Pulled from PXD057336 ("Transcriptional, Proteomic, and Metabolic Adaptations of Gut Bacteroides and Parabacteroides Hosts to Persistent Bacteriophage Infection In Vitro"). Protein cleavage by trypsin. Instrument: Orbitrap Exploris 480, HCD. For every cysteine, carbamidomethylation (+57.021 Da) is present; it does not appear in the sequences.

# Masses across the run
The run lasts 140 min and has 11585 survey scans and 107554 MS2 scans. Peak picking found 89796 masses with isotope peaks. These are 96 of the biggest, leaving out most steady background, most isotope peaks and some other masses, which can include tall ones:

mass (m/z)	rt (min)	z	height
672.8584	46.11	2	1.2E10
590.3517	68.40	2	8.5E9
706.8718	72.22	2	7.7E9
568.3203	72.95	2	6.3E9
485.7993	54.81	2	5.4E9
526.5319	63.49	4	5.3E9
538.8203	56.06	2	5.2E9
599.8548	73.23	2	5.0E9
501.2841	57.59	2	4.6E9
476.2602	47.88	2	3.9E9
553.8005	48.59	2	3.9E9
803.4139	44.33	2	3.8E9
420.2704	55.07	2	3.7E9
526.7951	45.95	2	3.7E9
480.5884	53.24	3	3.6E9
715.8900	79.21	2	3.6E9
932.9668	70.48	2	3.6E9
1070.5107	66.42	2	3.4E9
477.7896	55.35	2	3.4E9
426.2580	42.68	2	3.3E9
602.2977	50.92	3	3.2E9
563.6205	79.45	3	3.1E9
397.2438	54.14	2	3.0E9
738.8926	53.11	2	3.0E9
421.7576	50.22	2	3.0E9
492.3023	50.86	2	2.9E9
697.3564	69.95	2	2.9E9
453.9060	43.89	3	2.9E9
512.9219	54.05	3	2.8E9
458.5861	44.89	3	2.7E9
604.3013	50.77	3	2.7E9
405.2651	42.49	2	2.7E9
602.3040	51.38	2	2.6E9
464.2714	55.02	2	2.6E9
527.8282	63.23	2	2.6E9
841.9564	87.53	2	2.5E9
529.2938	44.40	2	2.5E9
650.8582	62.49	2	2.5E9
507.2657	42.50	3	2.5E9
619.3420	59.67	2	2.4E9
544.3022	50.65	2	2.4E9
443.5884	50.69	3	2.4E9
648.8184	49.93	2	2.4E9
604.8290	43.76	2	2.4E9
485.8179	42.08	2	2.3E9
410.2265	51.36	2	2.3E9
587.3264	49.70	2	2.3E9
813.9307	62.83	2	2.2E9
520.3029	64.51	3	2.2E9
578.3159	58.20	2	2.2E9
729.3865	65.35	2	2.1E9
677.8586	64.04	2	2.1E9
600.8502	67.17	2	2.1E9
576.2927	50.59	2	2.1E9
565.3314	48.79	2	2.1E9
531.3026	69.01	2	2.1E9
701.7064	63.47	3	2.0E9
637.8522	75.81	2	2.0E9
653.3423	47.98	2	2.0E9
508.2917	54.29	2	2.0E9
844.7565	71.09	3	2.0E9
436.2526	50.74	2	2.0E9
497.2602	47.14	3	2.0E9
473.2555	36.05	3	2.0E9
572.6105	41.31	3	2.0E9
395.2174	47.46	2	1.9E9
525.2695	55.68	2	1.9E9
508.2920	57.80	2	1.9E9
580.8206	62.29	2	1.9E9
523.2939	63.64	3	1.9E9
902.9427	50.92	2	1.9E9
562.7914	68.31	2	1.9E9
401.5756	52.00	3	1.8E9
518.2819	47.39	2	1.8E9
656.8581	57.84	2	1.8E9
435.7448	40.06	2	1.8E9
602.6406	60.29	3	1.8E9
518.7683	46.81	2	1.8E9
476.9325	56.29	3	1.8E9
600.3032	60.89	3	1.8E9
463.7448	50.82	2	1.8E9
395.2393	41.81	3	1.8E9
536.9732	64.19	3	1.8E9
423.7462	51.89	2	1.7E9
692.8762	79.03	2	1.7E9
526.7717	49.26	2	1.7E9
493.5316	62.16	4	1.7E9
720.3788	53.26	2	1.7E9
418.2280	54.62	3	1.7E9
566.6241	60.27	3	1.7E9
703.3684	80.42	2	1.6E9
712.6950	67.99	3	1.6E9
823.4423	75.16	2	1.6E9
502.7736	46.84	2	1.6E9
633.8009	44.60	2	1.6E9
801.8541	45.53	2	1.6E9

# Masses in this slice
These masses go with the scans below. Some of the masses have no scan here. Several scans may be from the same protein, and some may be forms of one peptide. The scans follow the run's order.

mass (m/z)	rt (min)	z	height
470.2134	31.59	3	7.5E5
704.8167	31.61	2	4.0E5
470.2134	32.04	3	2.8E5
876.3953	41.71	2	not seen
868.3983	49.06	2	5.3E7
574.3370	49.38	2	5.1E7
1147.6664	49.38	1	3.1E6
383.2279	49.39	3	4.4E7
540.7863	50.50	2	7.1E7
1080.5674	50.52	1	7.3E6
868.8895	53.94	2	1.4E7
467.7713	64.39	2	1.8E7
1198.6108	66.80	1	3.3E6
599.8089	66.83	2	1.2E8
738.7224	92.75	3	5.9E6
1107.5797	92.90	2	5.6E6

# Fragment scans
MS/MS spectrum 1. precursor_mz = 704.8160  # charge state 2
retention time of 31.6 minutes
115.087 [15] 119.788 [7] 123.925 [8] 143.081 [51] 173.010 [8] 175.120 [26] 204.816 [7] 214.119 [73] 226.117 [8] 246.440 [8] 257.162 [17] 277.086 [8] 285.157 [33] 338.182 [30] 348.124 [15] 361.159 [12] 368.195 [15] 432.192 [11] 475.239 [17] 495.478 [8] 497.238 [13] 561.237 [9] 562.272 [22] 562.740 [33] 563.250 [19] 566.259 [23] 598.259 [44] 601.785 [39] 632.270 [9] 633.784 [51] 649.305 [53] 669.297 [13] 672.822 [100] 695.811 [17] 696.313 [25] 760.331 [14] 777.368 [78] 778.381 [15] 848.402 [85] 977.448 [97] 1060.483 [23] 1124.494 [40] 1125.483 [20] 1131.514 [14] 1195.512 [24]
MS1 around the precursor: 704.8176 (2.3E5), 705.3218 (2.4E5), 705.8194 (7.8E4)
Top candidate: AAAAM(ox)EAQSSHYR (99%)
Fragment matches: parent-CH4SO++ (672.822), y8 (977.448), y7 (848.402), y6 (777.368), b3 (214.119), y5 (649.305), y11++ (633.784), b2 (143.081), y10++ (598.259), y9 (1124.494), y11-CH4SO++ (601.785), y9++ (562.740), b4 (285.157), y2 (338.182), y1 (175.120), parent-NH3++ (696.313), y10 (1195.512), y9-CH4SO (1060.483), y10-CH4SO++ (566.259), y4 (562.272), a4 (257.162), y3 (475.239), parent-H2O++ (695.811), a2 (115.087), b5-CH4SO (368.195), int(AM(ox)E) (348.124), b8 (760.331), y10-CH4SO (1131.514), y12++ (669.297), b6-CH4SO (497.238), b5 (432.192), b7 (632.270), b6 (561.237), int(M(ox)E) (277.086)

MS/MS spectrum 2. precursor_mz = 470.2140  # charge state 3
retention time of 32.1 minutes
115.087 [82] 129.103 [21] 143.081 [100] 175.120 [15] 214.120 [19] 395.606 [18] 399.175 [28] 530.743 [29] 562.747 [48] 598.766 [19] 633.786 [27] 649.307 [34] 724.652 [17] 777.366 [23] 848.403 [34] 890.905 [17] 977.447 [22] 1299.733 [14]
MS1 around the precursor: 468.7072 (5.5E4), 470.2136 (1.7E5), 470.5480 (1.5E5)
The same neutral mass as scan 1, at another charge and at about the same time. Recurring here: that scan's b3, y1, y5, y6, y7, y8, y9++ and y11++.
Top candidate: AAAAM(ox)EAQSSHYR (99%)
Fragment matches: b2 (143.081), a2 (115.087), y9++ (562.747), y5 (649.307), y7 (848.403), y9-CH4SO++ (530.743), y10+++ (399.175), y11++ (633.786), y6 (777.366), y8 (977.447), b3 (214.120), y1 (175.120)

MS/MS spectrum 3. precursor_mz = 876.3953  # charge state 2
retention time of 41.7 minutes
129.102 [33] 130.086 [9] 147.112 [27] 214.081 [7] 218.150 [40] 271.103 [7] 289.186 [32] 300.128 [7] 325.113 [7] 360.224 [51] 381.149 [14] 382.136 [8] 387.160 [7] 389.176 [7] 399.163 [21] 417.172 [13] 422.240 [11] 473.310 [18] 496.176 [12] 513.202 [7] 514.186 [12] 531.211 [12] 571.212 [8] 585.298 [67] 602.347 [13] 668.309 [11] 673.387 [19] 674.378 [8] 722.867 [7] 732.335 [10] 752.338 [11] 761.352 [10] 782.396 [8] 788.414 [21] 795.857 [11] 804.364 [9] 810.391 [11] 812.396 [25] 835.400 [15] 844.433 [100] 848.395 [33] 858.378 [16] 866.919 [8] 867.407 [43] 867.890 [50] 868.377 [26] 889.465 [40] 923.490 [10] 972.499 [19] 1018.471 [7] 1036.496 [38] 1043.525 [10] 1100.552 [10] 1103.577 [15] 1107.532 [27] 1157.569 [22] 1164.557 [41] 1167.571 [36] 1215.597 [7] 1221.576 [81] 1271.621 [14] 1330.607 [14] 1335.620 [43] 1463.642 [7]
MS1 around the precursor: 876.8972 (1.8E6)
Top candidate: GSSGGANGGAM(ox)TDAEIAAAK (99%)
Fragment matches: y13 (1221.576), y4 (360.224), parent-NH3++ (867.890), y14 (1335.620), y12 (1164.557), y9 (889.465), y2 (218.150), y10 (1036.496), y1-H2O (129.102), y3 (289.186), y1 (147.112), y11 (1107.532), b6-H2O (399.163), y8 (788.414), y10-CH4SO (972.499), y7 (673.387), y5 (473.310), y14-CH4SO (1271.621), b6 (417.172), y6 (602.347), b7-NH3 (514.186), b7 (531.211), y14++ (668.309), y18-NH3++ (795.857), y17-NH3++ (752.338), y12-CH4SO (1100.552), y1-NH3 (130.086), y18++ (804.364), b8-NH3 (571.212), b3-H2O (214.081), b4-H2O (271.103), b7-H2O (513.202), int(GGAN) (300.128), a6 (389.176)

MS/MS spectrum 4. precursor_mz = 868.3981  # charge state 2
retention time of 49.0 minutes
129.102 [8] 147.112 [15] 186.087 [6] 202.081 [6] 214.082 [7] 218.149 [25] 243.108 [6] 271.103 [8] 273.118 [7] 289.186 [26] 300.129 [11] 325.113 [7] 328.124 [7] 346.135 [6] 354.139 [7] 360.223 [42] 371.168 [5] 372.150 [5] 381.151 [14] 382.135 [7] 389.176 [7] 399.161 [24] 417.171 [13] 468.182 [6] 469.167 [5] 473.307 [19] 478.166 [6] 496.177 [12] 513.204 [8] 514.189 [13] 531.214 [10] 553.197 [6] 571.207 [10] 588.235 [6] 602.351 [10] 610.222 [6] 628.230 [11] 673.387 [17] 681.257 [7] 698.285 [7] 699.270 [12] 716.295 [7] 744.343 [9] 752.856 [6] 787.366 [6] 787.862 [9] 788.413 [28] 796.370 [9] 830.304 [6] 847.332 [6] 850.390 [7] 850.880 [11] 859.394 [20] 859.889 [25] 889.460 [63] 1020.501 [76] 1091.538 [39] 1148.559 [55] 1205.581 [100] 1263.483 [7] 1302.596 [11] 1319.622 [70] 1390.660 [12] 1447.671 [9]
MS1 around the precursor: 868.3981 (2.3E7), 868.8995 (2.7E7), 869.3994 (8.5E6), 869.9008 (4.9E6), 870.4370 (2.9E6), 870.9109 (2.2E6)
Compared with scan 3, this peptide measures about 15.99 Da lighter. The peaks in common include scan 3's y2, y3, y4, y5, y6, y7, y8 and y9. Shifted by that mass: that scan's y10 to 1020.501, y11 to 1091.538, y12 to 1148.559, y13 to 1205.581, y14 to 1319.622.
Top candidate: GSSGGANGGAMTDAEIAAAK (99%)
Fragment matches: y13 (1205.581), y10 (1020.501), y14 (1319.622), y9 (889.460), y12 (1148.559), y4 (360.223), y11 (1091.538), y8 (788.413), y3 (289.186), parent-NH3++ (859.889), y2 (218.149), b6-H2O (399.161), parent-H2O++ (859.394), y5 (473.307), y7 (673.387), y1 (147.112), b6 (417.171), b7-NH3 (514.189), y15 (1390.660), b10-NH3 (699.270), b9-NH3 (628.230), int(GGAN) (300.129), y14-NH3 (1302.596), b8-NH3 (571.207), y6 (602.351), b7 (531.214), y17-NH3++ (744.343), y18-NH3++ (787.862), y16 (1447.671), y18++ (796.370), y1-H2O (129.102), b4-H2O (271.103), b7-H2O (513.204), b10 (716.295), b10-H2O (698.285), b5-H2O (328.124), b3-H2O (214.082), int(SGGA) (273.118), b15 (1263.483), a6 (389.176), b11 (847.332), b8 (588.235), int(SGG) (202.081), b11-NH3 (830.304), b5 (346.135), y18-H2O++ (787.366), int(GAN) (243.108), int(AN) (186.087), y17++ (752.856)

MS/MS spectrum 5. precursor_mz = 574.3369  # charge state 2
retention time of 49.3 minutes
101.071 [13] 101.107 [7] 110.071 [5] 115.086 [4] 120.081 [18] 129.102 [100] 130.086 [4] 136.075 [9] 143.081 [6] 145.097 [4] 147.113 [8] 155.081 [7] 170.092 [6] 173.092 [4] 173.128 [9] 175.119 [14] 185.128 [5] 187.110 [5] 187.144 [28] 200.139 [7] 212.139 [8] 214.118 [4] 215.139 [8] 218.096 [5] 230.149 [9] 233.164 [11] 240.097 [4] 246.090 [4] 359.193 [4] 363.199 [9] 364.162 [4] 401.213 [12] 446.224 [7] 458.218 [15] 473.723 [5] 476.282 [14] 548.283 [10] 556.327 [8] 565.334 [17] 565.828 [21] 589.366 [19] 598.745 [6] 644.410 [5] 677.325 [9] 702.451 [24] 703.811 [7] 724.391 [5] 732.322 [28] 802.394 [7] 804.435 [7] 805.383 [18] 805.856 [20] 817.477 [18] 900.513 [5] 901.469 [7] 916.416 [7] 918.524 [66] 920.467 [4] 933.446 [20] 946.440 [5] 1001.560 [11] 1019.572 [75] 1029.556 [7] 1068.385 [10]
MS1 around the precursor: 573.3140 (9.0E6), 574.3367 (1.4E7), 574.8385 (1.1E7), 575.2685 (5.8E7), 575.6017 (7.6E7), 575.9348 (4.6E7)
Top candidate: KTTDLLLSTR (99%)
Fragment matches: y9 (1019.572), y8 (918.524), y6 (702.451), parent-NH3++ (565.828), y5 (589.366), y7 (817.477), parent-H2O++ (565.334), y4 (476.282), y1 (175.119), y9-H2O (1001.560), b2 (230.149), y3 (363.199), b2-H2O (212.139), a1 (101.107), b4 (446.224), y8-H2O (900.513)
Probably co-isolated: TLQQEFPER, charge 2, m/z 574.29; its peaks: b2 (215.139), y3 (401.213), y4 (548.283), y5 (677.325), y6 (805.383), y7 (933.446)

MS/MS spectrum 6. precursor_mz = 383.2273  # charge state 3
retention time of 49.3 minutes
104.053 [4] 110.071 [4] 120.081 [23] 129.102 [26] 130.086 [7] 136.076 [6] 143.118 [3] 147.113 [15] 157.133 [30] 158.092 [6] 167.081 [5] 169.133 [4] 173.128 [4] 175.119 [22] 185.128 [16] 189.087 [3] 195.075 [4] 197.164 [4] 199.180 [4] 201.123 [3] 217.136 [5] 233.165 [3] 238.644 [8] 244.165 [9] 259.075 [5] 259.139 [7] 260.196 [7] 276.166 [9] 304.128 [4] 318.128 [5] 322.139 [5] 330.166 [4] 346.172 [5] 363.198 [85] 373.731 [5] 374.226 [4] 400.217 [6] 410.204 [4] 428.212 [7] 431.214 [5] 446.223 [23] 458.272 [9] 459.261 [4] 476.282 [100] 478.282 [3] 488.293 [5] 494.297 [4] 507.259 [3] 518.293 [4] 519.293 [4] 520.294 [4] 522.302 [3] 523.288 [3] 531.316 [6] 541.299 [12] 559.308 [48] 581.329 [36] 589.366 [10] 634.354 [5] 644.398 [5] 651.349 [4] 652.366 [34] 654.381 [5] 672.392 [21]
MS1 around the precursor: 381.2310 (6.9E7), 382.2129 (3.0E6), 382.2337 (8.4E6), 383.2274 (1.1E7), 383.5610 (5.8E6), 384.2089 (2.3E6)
The same neutral mass as scan 5, in a different charge state and at about the same time. Shared peaks include scan 5's b4, y1, y3, y4 and y5.
Top candidate: KTTDLLLSTR (99%)
Fragment matches: y4 (476.282), y3 (363.198), b5 (559.308), b4 (446.223), y1 (175.119), b6 (672.392), b5-H2O (541.299), y5 (589.366), y2 (276.166), y4-H2O (458.272), y4++ (238.644), b4-H2O (428.212), y2-NH3 (259.139), y1-NH3 (158.092), a5 (531.316), a6 (644.398), b6-H2O (654.381), y3-NH3 (346.172), int(TTD) (318.128), int(TTDL) (431.214), int(LS-CO) (173.128), int(TDL) (330.166), int(ST) (189.087), int(LS) (201.123)

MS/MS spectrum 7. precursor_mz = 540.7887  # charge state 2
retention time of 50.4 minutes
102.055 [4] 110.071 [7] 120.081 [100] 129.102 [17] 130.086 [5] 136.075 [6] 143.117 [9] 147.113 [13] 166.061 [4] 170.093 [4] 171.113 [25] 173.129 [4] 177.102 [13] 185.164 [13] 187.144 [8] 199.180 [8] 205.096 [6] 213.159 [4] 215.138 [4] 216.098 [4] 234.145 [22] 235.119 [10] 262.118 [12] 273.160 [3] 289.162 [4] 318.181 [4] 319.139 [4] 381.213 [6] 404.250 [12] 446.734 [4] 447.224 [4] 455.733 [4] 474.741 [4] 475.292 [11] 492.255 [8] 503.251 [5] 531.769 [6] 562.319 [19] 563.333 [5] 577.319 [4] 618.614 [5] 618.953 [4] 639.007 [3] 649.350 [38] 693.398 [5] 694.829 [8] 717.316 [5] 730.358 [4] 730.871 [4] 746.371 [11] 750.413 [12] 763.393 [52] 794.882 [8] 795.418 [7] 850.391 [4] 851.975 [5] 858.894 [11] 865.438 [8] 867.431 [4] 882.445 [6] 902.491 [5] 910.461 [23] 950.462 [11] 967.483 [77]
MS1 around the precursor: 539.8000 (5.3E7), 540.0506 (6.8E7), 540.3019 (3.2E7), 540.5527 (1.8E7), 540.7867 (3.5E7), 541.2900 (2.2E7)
Top candidate: IGFNSSAGISK (99%)
Fragment matches: immonium F (120.081), y10 (967.483), y8 (763.393), y7 (649.350), b2 (171.113), y9 (910.461), y2 (234.145), y6 (562.319), y1-H2O (129.102), y1 (147.113), int(GF-CO) (177.102), int(FN) (262.118), y4 (404.250), y8-NH3 (746.371), y10-NH3 (950.462), a2 (143.117), int(GF) (205.096), y1-NH3 (130.086), b8-NH3 (717.316), y9-NH3++ (447.224), b3 (318.181), int(GFN) (319.139), y9++ (455.733), y9-H2O++ (446.734)
Probably co-isolated: GGTDGAQLSFK, charge 2, m/z 540.77; its peaks: b3 (216.098), y3 (381.213), y7 (750.413), y8 (865.438)

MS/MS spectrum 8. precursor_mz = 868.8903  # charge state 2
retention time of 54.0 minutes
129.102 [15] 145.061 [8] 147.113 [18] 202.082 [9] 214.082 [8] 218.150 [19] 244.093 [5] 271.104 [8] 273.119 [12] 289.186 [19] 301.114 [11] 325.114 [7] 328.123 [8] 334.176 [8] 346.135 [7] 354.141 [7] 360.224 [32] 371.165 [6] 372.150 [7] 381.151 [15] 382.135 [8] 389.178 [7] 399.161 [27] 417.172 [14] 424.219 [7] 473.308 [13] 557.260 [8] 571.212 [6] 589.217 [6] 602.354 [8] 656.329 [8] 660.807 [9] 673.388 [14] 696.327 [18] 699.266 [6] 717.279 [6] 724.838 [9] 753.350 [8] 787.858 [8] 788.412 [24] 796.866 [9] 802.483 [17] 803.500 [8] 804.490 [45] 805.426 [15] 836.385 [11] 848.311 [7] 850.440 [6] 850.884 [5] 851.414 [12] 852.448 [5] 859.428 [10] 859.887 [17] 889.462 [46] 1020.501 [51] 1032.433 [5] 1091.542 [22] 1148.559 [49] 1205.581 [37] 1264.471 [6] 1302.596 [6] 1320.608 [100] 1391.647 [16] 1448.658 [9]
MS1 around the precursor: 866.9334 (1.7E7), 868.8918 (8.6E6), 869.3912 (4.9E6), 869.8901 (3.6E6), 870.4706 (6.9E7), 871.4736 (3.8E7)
Compared with scan 4, this peptide measures about 0.98 Da heavier. The peaks in common include scan 4's y6, y7, y8, y9, y10, y11, y12 and y13. Moved by the same mass: that scan's b8 to 589.217, b10 to 717.279, b15 to 1264.471, y14 to 1320.608, y15 to 1391.647.
Top candidate: GSSGGAN(deam)GGAMTDAEIAAAK (99%)
Fragment matches: y14 (1320.608), y10 (1020.501), y12 (1148.559), y9 (889.462), y13 (1205.581), y4 (360.224), b6-H2O (399.161), y8 (788.412), y11 (1091.542), y3 (289.186), y2 (218.150), y15++ (696.327), y1 (147.113), parent-H2O++ (859.887), y15 (1391.647), y1-H2O (129.102), b6 (417.172), y7 (673.388), y5 (473.308), int(SGGA) (273.119), int(GGAN(deam)) (301.114), y14++ (660.807), y18++ (796.866), int(SGG) (202.082), y16 (1448.658), y16++ (724.838), y17++ (753.350), y6 (602.354), b2 (145.061), b4-H2O (271.104), b3-H2O (214.082), b5-H2O (328.123), y18-H2O++ (787.858), a6 (389.178), b5 (346.135), b15 (1264.471), b8 (589.217), b10-H2O (699.266), y14-H2O (1302.596), b10 (717.279), b8-H2O (571.212), int(GAN(deam)) (244.093)

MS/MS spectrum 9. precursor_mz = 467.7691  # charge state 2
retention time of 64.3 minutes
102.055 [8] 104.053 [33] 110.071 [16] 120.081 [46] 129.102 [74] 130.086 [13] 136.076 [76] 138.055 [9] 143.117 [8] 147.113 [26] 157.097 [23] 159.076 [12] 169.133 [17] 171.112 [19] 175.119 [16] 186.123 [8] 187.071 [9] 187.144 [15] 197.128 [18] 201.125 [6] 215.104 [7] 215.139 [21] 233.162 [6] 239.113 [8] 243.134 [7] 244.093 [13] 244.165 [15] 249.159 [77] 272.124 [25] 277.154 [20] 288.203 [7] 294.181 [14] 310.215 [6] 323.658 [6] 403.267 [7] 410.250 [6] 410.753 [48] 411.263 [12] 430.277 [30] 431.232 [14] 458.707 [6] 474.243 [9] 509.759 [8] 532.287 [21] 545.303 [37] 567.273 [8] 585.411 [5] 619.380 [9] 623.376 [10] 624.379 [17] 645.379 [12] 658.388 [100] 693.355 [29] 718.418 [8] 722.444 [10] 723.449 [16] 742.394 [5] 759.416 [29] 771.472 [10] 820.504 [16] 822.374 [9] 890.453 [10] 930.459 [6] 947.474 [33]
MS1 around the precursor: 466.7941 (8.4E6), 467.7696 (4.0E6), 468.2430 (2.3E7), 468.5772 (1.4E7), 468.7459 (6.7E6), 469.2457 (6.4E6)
Top candidate: YIIDAAIR (99%)
Fragment matches: y6 (658.388), a2 (249.159), immonium Y (136.076), y5 (545.303), y4 (430.277), b2 (277.154), y1 (175.119), y7 (771.472), y2 (288.203)
Probably co-isolated: IGVDAGMNLTHFK, charge 3, m/z 468.24; its peaks: y1 (147.113), b2 (171.112), y2 (294.181), y4 (532.287), y6 (759.416), y7 (890.453), y8 (947.474)

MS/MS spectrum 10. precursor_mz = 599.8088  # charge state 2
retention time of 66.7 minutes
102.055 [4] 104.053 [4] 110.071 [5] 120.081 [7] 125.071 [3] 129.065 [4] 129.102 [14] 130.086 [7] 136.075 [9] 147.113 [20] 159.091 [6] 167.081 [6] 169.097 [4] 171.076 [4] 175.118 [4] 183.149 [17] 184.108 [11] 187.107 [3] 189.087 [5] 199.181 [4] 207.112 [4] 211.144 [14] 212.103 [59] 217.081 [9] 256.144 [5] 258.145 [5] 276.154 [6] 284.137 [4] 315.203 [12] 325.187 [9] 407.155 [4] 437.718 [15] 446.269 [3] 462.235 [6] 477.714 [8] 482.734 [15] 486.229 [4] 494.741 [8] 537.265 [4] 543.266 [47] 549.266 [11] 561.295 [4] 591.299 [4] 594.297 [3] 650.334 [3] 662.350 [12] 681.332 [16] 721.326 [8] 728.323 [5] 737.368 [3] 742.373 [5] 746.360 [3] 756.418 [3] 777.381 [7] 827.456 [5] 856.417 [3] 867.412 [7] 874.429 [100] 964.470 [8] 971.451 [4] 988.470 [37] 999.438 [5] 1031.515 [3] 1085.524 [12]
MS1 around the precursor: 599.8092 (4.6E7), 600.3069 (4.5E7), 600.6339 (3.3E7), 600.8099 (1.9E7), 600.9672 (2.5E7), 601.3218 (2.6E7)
Top candidate: LPNPDLSWEK (99%)
Fragment matches: y7 (874.429), int(PN) (212.103), y9++ (543.266), y8 (988.470), y1 (147.113), a2 (183.149), y7++ (437.718), b2 (211.144), y1-H2O (129.102), y9 (1085.524), y5 (662.350), y4 (549.266), int(PN-CO) (184.108), b3 (325.187), y8++ (494.741), y6 (777.381), y1-NH3 (130.086), y3 (462.235), y2 (276.154), immonium W (159.091), y2-H2O (258.145), int(PDLSWE) (728.323), b5 (537.265), parent-NH3++ (591.299), immonium E (102.055), y8-NH3 (971.451), y8-NH3++ (486.229), y7-H2O (856.417)

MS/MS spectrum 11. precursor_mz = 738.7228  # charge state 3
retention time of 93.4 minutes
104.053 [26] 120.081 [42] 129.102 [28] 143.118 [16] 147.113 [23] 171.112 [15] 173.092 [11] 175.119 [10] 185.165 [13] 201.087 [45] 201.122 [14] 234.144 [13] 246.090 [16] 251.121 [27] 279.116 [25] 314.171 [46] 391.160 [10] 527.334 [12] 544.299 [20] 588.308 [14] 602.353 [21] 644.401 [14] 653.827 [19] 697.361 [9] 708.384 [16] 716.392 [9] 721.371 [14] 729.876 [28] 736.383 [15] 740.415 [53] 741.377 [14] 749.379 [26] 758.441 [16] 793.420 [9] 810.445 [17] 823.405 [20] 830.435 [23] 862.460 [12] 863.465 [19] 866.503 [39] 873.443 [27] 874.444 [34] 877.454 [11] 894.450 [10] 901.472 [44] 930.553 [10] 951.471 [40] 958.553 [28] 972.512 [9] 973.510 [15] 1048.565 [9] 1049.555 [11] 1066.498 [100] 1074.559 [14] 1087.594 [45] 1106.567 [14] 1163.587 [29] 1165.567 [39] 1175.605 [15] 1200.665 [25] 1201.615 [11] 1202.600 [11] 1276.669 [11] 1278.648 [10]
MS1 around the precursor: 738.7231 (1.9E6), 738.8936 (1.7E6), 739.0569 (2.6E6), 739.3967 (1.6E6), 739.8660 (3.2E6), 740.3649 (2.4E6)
Top candidate: VAGNQINIFENIANNPASLSK (90%)
Fragment matches: y9 (901.472), immonium F (120.081), y1-H2O (129.102), y1 (147.113), y8 (830.435), y6 (602.353), b8 (810.445), a2 (143.118), b2 (171.112), y2 (234.144), y7 (716.392), b7 (697.361), b8-NH3 (793.420)

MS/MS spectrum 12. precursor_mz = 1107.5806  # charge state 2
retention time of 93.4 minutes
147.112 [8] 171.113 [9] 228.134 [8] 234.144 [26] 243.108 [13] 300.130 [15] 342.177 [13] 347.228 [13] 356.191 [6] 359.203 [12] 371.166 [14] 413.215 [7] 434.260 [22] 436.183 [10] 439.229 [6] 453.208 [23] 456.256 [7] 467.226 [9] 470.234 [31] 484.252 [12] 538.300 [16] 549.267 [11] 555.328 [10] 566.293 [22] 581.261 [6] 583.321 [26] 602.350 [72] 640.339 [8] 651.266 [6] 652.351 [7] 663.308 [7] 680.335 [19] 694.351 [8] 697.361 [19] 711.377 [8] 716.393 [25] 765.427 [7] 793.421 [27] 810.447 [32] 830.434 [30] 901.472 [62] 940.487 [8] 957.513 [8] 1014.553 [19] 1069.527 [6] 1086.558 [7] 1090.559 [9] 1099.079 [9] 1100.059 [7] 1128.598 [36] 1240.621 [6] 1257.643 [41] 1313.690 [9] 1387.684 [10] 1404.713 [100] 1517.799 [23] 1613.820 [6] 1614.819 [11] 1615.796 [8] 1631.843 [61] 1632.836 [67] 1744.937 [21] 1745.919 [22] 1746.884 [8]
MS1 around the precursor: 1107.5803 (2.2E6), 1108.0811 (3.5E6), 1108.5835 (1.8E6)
The same neutral mass as scan 11, in a different charge state and at about the same time. The peaks in common include that scan's b7, b8, y1, y2, y6, y7, y8 and y9.
Top candidate: VAGNQINIFENIANNPASLSK (99%)
Fragment matches: y13 (1404.713), y6 (602.350), y15 isotope (1632.836), y9 (901.472), y15 (1631.843), y12 (1257.643), y11 (1128.598), b8 (810.447), b5 (470.234), y8 (830.434), b8-NH3 (793.421), y2 (234.144), b6 (583.321), y7 (716.393), y14 (1517.799), b5-NH3 (453.208), y4 (434.260), b6-NH3 (566.293), b7-NH3 (680.335), y10 (1014.553), b7 (697.361), int(GNQ) (300.130), int(AGNQ) (371.166), b4 (342.177), int(NQ) (243.108), y3 (347.228), y15-NH3 (1614.819), y13-NH3 (1387.684), a6 (555.328), b12 (1313.690), b2 (171.113), b9-NH3 (940.487), b9 (957.513), y13-NH3++ (694.351), b3 (228.134), y1 (147.112), int(GNQI) (413.215), b10 (1086.558), y15-H2O (1613.820), y12-NH3 (1240.621), int(NQI) (356.191), b10-NH3 (1069.527)

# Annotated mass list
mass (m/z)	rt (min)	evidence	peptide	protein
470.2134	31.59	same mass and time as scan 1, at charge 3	AAAAM(ox)EAQSSHYR	TonB-dependent receptor (A0AAQ0LMB8)
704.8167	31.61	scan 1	AAAAM(ox)EAQSSHYR	TonB-dependent receptor (A0AAQ0LMB8)
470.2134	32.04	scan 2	AAAAM(ox)EAQSSHYR	TonB-dependent receptor (A0AAQ0LMB8)
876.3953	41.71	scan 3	GSSGGANGGAM(ox)TDAEIAAAK	TonB-dependent receptor (A0AAQ0LMB8)
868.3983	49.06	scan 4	GSSGGANGGAMTDAEIAAAK	TonB-dependent receptor (A0AAQ0LMB8)
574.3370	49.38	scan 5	KTTDLLLSTR	TonB-dependent receptor (A0AAQ0LMB8)
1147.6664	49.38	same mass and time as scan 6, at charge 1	KTTDLLLSTR	TonB-dependent receptor (A0AAQ0LMB8)
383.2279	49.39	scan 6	KTTDLLLSTR	TonB-dependent receptor (A0AAQ0LMB8)
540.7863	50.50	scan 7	IGFNSSAGISK	TonB-dependent receptor (A0AAQ0LMB8)
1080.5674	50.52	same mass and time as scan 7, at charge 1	IGFNSSAGISK	TonB-dependent receptor (A0AAQ0LMB8)
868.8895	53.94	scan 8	GSSGGAN(deam)GGAMTDAEIAAAK	TonB-dependent receptor (A0AAQ0LMB8)
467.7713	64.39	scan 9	YIIDAAIR	TonB-dependent receptor (A0AAQ0LMB8)
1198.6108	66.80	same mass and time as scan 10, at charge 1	LPNPDLSWEK	TonB-dependent receptor (A0AAQ0LMB8)
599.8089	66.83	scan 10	LPNPDLSWEK	TonB-dependent receptor (A0AAQ0LMB8)
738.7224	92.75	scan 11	VAGNQINIFENIANNPASLSK	TonB-dependent receptor (A0AAQ0LMB8)
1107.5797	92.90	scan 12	VAGNQINIFENIANNPASLSK	TonB-dependent receptor (A0AAQ0LMB8)

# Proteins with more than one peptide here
- Scans 1, 2, 3, 4, 5, 6, 7, 8, 9, 10, 11 and 12: 7 peptides of TonB-dependent receptor (DWX27_11340, A0AAQ0LMB8, Bacteroides intestinalis). These scans cover residues 276-295, 362-372, 411-431, 514-526, 576-583, 662-671 and 698-707 of its 995 residues.